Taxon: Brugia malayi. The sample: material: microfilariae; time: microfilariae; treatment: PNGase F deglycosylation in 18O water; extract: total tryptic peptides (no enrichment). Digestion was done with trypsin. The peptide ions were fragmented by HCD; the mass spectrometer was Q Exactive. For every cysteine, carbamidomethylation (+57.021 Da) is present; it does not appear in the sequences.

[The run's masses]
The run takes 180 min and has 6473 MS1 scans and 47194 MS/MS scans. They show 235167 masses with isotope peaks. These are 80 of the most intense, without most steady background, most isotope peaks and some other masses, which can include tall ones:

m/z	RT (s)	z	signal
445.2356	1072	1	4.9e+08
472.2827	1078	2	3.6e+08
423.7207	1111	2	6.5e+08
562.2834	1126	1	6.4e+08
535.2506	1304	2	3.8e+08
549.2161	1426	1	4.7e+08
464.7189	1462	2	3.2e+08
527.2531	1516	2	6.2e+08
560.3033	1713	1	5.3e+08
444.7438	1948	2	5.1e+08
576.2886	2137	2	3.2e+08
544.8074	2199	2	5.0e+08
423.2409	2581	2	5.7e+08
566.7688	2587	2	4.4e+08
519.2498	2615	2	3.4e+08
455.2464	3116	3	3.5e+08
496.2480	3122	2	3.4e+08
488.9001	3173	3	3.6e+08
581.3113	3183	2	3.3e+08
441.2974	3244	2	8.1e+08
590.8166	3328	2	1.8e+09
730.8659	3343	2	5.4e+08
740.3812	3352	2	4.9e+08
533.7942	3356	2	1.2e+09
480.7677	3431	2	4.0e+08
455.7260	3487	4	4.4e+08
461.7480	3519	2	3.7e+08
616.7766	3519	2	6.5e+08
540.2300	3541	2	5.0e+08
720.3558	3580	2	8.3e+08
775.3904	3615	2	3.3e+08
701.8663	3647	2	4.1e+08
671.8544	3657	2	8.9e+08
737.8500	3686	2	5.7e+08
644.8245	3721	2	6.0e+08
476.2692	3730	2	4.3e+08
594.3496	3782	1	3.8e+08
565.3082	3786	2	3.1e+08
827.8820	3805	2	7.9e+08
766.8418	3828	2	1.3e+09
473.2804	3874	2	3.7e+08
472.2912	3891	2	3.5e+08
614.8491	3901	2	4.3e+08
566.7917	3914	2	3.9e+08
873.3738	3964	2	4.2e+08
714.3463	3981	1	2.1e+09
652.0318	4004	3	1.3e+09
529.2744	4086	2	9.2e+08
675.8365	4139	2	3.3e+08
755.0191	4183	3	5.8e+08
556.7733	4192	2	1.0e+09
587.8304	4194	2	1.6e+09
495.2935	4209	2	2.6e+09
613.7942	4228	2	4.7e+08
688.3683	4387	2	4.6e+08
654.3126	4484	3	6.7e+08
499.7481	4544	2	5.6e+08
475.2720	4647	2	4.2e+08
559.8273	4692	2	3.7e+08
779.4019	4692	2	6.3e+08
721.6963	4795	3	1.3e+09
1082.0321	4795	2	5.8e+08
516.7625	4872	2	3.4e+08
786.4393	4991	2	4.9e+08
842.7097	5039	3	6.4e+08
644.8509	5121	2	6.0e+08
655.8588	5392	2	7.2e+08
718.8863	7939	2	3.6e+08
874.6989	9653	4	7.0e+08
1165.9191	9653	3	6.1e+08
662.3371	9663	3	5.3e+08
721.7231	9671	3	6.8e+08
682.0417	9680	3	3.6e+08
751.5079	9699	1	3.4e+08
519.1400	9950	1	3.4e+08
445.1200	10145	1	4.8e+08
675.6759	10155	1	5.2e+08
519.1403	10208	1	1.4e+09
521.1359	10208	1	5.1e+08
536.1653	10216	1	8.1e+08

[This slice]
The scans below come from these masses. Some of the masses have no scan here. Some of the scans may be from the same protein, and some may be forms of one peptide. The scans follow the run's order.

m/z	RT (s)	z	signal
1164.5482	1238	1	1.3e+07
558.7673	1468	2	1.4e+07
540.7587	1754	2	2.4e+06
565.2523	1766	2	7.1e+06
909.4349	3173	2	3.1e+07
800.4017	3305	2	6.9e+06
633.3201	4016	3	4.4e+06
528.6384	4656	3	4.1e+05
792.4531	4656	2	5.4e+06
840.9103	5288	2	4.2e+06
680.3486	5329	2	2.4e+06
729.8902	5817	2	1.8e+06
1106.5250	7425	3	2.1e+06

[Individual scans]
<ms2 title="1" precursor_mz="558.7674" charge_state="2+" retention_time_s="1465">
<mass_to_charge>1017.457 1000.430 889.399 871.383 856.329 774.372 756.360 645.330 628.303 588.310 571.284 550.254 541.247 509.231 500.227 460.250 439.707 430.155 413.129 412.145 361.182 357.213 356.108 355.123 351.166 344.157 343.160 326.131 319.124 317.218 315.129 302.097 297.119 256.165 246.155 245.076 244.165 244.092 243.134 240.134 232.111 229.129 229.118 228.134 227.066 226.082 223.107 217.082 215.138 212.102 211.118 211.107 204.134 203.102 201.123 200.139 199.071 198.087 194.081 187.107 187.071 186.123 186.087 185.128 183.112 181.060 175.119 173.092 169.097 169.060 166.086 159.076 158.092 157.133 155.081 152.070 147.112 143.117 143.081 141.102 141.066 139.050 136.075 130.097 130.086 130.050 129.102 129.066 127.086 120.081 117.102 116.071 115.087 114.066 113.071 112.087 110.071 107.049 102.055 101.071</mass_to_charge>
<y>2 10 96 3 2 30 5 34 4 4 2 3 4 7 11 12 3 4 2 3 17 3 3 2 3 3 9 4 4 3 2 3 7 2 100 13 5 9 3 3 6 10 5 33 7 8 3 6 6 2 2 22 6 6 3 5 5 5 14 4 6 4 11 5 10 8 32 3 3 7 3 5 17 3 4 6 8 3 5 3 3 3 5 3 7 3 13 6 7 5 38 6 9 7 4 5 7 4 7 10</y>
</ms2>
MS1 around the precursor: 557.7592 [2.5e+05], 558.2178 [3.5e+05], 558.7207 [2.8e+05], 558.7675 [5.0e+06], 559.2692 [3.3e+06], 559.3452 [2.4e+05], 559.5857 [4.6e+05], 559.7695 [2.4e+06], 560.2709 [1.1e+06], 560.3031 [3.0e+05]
Likeliest peptide: VQDEGQVDAR (99%)
Annotation: Q immonium (101.071), E immonium (102.055), R-NH3 immonium (112.087), y1-NH3 (158.092), internal-EG-CO (159.076), internal-EG-H2O (169.060), y1 (175.119), internal-GQ (186.087), internal-EG (187.071), a2 (200.139), b2-NH3 (211.107), internal-DE-CO (217.082), internal-DE-H2O (227.066), b2 (228.134), y2-NH3 (229.129), internal-QD (244.092), internal-DE (245.076), y2 (246.155), internal-EGQ-H2O (297.119), internal-DEG (302.097), internal-EGQ (315.129), b3-NH3 (326.131), b3 (343.160), y3-NH3 (344.157), y3 (361.182), internal-QDEG (430.155), y4 (460.250), y9-H2O^2 (500.227), y9^2 (509.231), precursor-NH3^2 (550.254), y5-NH3 (571.284), y5 (588.310), y6-NH3 (628.303), y6 (645.330), y7 (774.372), b8 (871.383), y8 (889.399), y9-NH3 (1000.430), y9 (1017.457)

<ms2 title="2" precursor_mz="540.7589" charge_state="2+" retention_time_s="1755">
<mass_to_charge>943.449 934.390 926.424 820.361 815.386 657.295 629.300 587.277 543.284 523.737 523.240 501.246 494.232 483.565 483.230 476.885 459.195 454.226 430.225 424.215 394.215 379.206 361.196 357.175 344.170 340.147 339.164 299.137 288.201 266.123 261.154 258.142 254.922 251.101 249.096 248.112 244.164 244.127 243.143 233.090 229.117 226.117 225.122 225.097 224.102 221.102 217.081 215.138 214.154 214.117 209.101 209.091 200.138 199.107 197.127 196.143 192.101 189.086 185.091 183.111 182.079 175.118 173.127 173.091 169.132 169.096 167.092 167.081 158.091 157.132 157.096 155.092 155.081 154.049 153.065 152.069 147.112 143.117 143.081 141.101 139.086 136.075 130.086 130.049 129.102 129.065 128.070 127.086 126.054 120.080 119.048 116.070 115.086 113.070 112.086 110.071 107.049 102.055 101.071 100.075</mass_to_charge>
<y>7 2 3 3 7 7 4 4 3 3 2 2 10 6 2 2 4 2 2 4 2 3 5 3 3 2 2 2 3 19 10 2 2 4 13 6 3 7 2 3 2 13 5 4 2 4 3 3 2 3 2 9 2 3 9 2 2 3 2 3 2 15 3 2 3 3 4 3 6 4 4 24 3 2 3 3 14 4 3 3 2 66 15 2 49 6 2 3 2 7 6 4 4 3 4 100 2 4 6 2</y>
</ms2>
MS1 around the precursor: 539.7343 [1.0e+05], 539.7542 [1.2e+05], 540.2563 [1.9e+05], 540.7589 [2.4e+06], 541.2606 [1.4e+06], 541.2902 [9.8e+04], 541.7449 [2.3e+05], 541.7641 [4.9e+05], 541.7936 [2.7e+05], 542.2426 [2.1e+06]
Likeliest peptide: HQIDYYNK (99%)
Annotation: Q immonium (101.071), H immonium (110.071), y1-H2O (129.102), y1-NH3 (130.086), Y immonium (136.075), y1 (147.112), internal-ID (229.117), y2-H2O (243.143), y2-NH3 (244.127), b2-H2O (248.112), b2-NH3 (249.096), y2 (261.154), b2 (266.123), internal-QID (357.175), b3-H2O (361.196), b3 (379.206), y3 (424.215), b7-NH3^2 (459.195), b4 (494.232), y4 (587.277), a5 (629.300), b5 (657.295), y6 (815.386), b6 (820.361), y7-NH3 (926.424), b7 (934.390), y7 (943.449)

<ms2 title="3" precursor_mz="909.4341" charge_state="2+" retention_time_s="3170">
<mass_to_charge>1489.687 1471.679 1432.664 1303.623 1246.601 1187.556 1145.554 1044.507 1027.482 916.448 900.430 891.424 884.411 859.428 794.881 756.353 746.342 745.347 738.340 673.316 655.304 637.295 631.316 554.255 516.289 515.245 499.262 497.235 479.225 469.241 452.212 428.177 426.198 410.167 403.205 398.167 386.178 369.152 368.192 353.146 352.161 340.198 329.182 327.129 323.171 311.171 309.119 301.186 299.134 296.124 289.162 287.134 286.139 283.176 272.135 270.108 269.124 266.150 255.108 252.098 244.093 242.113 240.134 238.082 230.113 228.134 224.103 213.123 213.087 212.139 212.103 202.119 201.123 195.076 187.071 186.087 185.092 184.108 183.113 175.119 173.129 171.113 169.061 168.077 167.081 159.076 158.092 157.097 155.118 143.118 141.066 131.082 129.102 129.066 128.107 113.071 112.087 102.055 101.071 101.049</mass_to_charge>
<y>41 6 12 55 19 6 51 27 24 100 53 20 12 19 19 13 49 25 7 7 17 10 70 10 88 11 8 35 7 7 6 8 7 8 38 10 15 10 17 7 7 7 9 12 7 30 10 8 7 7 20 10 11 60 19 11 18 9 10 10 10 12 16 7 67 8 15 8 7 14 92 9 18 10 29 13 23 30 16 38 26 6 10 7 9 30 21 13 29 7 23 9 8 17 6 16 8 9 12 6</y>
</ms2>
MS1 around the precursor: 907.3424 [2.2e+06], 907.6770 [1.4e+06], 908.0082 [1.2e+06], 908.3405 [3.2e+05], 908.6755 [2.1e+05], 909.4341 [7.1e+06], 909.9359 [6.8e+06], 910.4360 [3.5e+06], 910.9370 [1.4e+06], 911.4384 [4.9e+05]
Likeliest peptide: no confident match

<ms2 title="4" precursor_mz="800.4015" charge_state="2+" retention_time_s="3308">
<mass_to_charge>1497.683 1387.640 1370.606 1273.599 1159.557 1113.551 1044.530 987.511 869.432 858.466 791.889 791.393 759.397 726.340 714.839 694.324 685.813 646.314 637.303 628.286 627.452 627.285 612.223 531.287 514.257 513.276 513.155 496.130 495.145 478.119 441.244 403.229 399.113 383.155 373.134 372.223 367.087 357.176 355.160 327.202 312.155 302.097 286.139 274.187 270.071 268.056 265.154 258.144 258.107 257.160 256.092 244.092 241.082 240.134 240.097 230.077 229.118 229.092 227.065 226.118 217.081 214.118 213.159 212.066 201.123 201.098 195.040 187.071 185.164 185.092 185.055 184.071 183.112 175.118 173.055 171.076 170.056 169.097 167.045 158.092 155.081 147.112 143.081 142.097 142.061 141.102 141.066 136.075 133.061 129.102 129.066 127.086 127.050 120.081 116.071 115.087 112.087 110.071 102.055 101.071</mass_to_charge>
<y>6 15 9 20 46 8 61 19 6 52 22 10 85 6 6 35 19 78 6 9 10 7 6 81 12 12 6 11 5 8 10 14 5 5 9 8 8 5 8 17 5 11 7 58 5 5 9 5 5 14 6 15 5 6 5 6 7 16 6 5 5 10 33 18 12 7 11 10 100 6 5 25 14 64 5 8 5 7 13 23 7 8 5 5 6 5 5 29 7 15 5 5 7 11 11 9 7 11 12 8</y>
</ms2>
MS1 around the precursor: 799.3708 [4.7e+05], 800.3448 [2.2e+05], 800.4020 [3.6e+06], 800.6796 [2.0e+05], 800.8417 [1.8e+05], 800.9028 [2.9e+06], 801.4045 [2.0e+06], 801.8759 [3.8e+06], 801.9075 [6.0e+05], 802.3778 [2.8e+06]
Likeliest peptide: LVNNN[+0.9840]GEVIDQEVR (99%)
Annotation: Q immonium (101.071), E immonium (102.055), R-NH3 immonium (112.087), y1-NH3 (158.092), internal-N[+0.9840]G (173.055), y1 (175.118), a2 (185.164), internal-GE (187.071), internal-NN-CO (201.098), internal-EV-CO (201.123), b2 (213.159), internal-VN (214.118), internal-NN (229.092), internal-EV (229.118), internal-NN[+0.9840] (230.077), internal-QE-H2O (240.097), internal-DQ (244.092), y2-NH3 (257.160), internal-QE (258.107), y2 (274.187), internal-GEV (286.139), internal-N[+0.9840]GE (302.097), b3 (327.202), internal-IDQ (357.176), internal-DQE (373.134), y3 (403.229), b4 (441.244), y4-H2O (513.276), y4-NH3 (514.257), y4 (531.287), y11^2 (637.303), y5 (646.314), y12-NH3^2 (685.813), y12^2 (694.324), y6 (759.397), precursor-H2O^2 (791.393), precursor-NH3^2 (791.889), y7 (858.466), y8 (987.511), y9 (1044.530), y10 (1159.557), y11 (1273.599), y12-NH3 (1370.606), y12 (1387.640)

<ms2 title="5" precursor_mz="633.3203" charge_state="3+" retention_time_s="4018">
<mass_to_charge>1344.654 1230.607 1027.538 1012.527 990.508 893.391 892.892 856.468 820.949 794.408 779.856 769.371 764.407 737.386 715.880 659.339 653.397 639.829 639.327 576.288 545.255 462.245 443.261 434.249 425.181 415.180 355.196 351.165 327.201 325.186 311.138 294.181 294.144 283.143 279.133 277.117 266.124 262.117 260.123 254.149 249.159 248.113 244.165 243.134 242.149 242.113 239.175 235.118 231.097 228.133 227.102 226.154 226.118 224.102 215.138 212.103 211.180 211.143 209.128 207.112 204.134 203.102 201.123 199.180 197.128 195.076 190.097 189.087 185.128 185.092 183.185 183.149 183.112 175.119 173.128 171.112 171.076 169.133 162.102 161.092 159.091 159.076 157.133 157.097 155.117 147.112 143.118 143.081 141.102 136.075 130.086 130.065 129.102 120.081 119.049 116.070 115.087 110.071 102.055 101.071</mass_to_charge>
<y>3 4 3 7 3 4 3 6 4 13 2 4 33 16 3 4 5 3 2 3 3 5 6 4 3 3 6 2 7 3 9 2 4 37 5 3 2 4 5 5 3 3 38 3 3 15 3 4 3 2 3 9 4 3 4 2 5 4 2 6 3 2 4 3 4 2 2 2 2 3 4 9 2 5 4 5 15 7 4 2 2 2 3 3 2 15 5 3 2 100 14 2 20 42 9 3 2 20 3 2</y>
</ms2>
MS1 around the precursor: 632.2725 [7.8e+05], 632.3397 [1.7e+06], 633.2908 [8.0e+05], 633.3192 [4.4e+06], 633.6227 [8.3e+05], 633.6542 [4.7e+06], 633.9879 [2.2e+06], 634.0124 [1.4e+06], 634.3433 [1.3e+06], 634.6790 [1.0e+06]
Likeliest peptide: YFNPVGAHPSGLIGEDPK (85%); anything else (15%)
Annotation: E immonium (102.055), H immonium (110.071), F immonium (120.081), y1-H2O (129.102), y1-NH3 (130.086), Y immonium (136.075), internal-GL-CO (143.118), y1 (147.112), internal-VG (157.097), internal-PV-CO (169.133), internal-GL (171.112), internal-PS (185.092), internal-PV (197.128), internal-NP (212.103), internal-PSG-H2O (224.102), y2-H2O (226.154), internal-VGA (228.133), internal-HP (235.118), internal-PSG (242.113), y2 (244.165), internal-PVG (254.149), internal-FN (262.117), internal-GAH (266.124), a2 (283.143), b2 (311.138), internal-PVGA (325.186), internal-PSGL (355.196), internal-IGED (415.180), b3 (425.181), internal-PVGAH (462.245), y5 (545.255), y13^2 (639.327), y13^2 iso1 (639.829), y15^2 (737.386), y16^2 (794.408), y10 (1012.527)

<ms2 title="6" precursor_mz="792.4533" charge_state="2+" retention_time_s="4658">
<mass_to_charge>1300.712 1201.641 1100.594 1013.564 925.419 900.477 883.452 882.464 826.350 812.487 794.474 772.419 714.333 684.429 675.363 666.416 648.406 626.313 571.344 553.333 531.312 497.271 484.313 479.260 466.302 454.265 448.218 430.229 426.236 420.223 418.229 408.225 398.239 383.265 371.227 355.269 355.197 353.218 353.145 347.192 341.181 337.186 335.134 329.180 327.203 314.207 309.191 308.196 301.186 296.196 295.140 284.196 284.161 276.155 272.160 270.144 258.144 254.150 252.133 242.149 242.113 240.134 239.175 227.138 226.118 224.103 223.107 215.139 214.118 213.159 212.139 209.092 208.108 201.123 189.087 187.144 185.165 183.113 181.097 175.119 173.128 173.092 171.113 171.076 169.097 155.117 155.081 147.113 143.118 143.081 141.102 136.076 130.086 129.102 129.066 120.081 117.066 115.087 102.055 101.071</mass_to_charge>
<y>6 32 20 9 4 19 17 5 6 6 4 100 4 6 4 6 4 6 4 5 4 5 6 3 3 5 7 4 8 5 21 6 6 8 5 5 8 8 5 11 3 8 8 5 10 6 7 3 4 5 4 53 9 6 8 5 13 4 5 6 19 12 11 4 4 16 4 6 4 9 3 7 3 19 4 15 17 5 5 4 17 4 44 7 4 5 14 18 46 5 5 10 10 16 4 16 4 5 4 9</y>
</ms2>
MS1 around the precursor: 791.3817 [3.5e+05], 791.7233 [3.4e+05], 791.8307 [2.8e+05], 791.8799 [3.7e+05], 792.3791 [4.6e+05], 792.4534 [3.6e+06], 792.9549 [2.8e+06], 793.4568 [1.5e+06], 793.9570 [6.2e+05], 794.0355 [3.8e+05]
Likeliest peptide: GILVTSLQPGSIAAEK (99%)
Annotation: Q immonium (101.071), E immonium (102.055), internal-AA-CO (115.087), y1-H2O (129.102), y1-NH3 (130.086), internal-AA (143.081), a2 (143.118), y1 (147.113), internal-PG (155.081), internal-TS-H2O (171.076), b2 (171.113), internal-VT-CO (173.128), internal-VT-H2O (183.113), internal-LV-CO (185.165), internal-TS (189.087), internal-VT (201.123), internal-LV (213.159), internal-PGS-H2O (224.103), internal-QP (226.118), internal-PGS (242.113), internal-LQ (242.149), internal-SIA-H2O (254.150), y2-H2O (258.144), internal-SIA (272.160), y2 (276.155), b3 (284.196), internal-LVT-H2O (296.196), internal-LVT (314.207), y3-H2O (329.180), y3 (347.192), internal-PGSI (355.197), a4 (355.269), b4 (383.265), y4 (418.229), internal-SLQP (426.236), internal-TSLQ (430.229), b5-H2O (466.302), b5 (484.313), internal-PGSIAA (497.271), y5 (531.312), b6-H2O (553.333), b6 (571.344), b7-H2O (666.416), y7 (675.363), b7 (684.429), y8 (772.419), b8-H2O (794.474), b8 (812.487), y9-H2O (882.464), y9-NH3 (883.452), y9 (900.477), y10 (1013.564), y11 (1100.594), y12 (1201.641), y13 (1300.712)

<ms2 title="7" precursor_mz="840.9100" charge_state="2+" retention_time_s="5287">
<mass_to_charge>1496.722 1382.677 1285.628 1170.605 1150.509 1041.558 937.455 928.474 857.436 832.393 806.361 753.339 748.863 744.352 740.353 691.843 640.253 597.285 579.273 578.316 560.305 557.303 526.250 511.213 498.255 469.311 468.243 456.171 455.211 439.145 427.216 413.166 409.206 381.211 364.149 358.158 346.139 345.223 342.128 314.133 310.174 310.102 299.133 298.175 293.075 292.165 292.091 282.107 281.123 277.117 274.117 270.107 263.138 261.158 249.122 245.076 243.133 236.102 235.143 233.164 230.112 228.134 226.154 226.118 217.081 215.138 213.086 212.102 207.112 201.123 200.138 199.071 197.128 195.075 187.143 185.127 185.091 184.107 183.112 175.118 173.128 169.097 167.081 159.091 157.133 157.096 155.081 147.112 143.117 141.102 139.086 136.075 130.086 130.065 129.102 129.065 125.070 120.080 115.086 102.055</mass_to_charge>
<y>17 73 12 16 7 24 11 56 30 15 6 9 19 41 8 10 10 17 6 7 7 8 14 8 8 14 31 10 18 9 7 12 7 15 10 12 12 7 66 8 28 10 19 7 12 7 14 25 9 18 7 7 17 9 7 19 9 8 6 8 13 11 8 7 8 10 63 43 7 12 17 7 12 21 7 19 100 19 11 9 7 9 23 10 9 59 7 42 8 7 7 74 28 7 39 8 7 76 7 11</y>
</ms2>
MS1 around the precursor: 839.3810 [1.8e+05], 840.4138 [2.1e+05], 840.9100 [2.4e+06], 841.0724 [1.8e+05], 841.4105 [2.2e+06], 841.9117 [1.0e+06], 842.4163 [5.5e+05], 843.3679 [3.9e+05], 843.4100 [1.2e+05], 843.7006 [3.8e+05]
Likeliest peptide: SPNPDEIALFESAYK (99%)
Annotation: E immonium (102.055), F immonium (120.080), y1-H2O (129.102), y1-NH3 (130.086), Y immonium (136.075), y1 (147.112), a2 (157.096), internal-IA-CO (157.133), b2-H2O (167.081), internal-PN-CO (184.107), b2 (185.091), internal-IA (185.127), internal-ES-H2O (199.071), internal-PN (212.102), internal-PD (213.086), internal-EI-CO (215.138), internal-ES (217.081), internal-LF-CO (233.164), internal-EI (243.133), internal-DE (245.076), internal-FE-CO (249.122), internal-LF (261.158), internal-FE (277.117), b3-H2O (281.123), b3-NH3 (282.107), y2-H2O (292.165), b3 (299.133), y2 (310.174), internal-PDE (342.128), internal-FES-H2O (346.139), internal-DEI (358.158), internal-FES (364.149), y3 (381.211), internal-PDEI (455.211), internal-NPDE (456.171), y4 (468.243), b5 (511.213), internal-PDEIA (526.250), y5-H2O (579.273), y5 (597.285), b6 (640.253), y12^2 (691.843), y13-NH3^2 (740.353), y6 (744.352), y13^2 (748.863), b7 (753.339), b8-H2O (806.361), precursor-NH3^2 (832.393), y7 (857.436), y8 (928.474), b9 (937.455), y9 (1041.558), y10 (1170.605), y11 (1285.628), y12 (1382.677), y13 (1496.722)

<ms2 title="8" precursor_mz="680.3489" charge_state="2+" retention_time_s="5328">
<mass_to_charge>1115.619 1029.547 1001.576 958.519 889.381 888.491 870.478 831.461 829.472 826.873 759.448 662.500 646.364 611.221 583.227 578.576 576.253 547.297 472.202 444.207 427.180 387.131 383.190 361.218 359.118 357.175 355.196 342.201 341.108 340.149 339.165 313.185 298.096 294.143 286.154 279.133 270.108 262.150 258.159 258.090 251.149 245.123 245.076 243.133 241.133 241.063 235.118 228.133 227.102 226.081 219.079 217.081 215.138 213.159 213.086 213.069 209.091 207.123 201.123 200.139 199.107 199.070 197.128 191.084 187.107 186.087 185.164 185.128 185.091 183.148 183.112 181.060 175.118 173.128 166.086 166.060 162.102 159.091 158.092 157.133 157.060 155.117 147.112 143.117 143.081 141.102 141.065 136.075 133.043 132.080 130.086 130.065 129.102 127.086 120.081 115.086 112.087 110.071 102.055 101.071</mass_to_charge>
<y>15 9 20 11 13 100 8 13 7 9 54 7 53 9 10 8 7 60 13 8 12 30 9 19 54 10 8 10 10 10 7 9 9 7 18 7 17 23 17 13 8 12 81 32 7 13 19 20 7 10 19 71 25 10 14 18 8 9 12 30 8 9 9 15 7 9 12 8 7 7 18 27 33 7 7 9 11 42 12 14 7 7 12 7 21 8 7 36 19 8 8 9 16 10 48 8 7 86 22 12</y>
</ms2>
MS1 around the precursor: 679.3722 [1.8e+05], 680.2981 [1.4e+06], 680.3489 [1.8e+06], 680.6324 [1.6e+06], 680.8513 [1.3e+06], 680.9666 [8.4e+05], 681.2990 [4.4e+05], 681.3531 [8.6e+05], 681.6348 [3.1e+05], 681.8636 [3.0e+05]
Likeliest peptide: DENIELVWVSR (99%)
Annotation: E immonium (102.055), R-NH3 immonium (112.087), y1-NH3 (158.092), W immonium (159.091), y1 (175.118), a2 (217.081), b2 (245.076), y2-NH3 (245.123), y2 (262.150), internal-ENI-H2O (339.165), b3-H2O (341.108), internal-ELV (342.201), internal-ENI (357.175), b3 (359.118), y3 (361.218), a4 (444.207), b4 (472.202), y4 (547.297), y5 (646.364), y6 (759.448), y7-H2O (870.478), y7 (888.491), y8 (1001.576), y9 (1115.619)

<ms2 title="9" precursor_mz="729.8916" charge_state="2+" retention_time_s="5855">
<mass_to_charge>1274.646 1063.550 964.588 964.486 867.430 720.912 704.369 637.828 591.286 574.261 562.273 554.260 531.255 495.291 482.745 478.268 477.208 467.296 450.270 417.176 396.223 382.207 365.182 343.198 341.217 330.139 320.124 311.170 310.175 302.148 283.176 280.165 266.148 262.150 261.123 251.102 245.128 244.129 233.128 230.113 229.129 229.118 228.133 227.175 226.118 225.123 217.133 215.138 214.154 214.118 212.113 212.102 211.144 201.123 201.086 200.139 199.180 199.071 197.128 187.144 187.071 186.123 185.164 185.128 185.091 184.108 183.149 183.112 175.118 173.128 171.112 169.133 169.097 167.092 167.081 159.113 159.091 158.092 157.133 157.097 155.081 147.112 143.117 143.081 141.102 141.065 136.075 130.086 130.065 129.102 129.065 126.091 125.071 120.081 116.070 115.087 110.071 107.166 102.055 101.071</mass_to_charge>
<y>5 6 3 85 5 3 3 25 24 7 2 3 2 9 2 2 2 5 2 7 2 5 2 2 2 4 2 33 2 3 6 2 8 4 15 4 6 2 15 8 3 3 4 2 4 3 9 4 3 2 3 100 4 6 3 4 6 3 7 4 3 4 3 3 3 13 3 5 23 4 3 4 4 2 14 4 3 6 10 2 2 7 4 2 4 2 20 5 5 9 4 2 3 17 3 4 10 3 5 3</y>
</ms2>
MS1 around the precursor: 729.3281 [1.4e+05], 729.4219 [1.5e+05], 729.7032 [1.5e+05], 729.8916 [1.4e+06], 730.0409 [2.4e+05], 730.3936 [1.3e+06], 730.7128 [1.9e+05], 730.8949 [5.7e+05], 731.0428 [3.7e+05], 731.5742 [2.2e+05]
Likeliest peptide: ALPNVPYIPFGDR (99%)
Annotation: F immonium (120.081), Y immonium (136.075), a2 (157.133), y1-NH3 (158.092), y1 (175.118), b2 (185.128), internal-PFG (302.148), internal-PNV (311.170), internal-FGD (320.124), y3-NH3 (330.139), b4 (396.223), internal-PFGD (417.176), a5 (467.296), y4-NH3 (477.208), b5-NH3 (478.268), y8^2 (482.745), b5 (495.291), y5-NH3 (574.261), y5 (591.286), y11^2 (637.828), y6 (704.369), y7 (867.430), y8 (964.486), y9 (1063.550), y11 (1274.646)

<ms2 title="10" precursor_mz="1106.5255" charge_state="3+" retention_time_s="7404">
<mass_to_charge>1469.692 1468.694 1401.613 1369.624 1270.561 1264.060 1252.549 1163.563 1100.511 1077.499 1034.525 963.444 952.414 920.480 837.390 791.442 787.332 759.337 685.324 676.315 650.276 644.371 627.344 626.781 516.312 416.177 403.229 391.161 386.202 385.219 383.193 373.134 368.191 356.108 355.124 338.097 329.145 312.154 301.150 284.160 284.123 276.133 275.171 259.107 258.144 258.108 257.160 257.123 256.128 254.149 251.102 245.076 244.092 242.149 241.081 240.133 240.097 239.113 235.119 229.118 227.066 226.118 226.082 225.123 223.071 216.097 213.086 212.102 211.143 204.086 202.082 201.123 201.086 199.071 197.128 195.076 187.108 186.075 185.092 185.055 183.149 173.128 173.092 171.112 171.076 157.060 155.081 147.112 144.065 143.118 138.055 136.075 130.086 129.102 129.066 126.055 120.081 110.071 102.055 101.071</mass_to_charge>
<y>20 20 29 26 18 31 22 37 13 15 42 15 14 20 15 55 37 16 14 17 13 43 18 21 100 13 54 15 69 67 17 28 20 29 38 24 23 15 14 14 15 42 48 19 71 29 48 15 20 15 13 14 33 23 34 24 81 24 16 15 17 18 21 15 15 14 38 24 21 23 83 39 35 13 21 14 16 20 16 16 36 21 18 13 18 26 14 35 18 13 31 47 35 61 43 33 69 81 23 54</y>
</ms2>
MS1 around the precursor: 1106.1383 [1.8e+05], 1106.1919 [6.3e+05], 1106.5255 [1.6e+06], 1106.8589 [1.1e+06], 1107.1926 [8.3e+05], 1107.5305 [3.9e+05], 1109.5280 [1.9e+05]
Likeliest peptide: unidentified

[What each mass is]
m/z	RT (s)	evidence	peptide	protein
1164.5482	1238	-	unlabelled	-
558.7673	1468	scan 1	VQDEGQVDAR	protein-disulfide reductase (A0A0K0J682)
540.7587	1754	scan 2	HQIDYYNK	protein-disulfide reductase (A0A0K0J682)
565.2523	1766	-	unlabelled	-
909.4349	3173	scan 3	unlabelled	-
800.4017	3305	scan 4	LVNNN[+0.9840]GEVIDQEVR	protein-disulfide reductase (A0A0K0J682)
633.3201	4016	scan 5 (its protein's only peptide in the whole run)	YFNPVGAHPSGLIGEDPK	bma-gale-1 (rests on one peptide)
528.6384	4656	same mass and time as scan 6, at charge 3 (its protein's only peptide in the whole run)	GILVTSLQPGSIAAEK	PDZ domain containing protein (A0A4E9FKG1) (rests on one peptide)
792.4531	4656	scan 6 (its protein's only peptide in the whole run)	GILVTSLQPGSIAAEK	PDZ domain containing protein (A0A4E9FKG1) (rests on one peptide)
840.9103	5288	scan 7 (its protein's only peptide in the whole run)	SPNPDEIALFESAYK	Bm6201 (A0A0H5S906) (rests on one peptide)
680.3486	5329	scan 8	DENIELVWVSR	protein-disulfide reductase (A0A0K0J682)
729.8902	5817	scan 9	ALPNVPYIPFGDR	protein-disulfide reductase (A0A0K0J682)
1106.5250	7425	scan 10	unlabelled	-

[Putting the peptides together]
- Scans 1, 2, 4, 8 and 9: 5 peptides of protein-disulfide reductase (Bm1_31550, A0A0K0J682). These scans cover residues 74-84, 90-110, 129-142 and 145-154 of its 164 residues.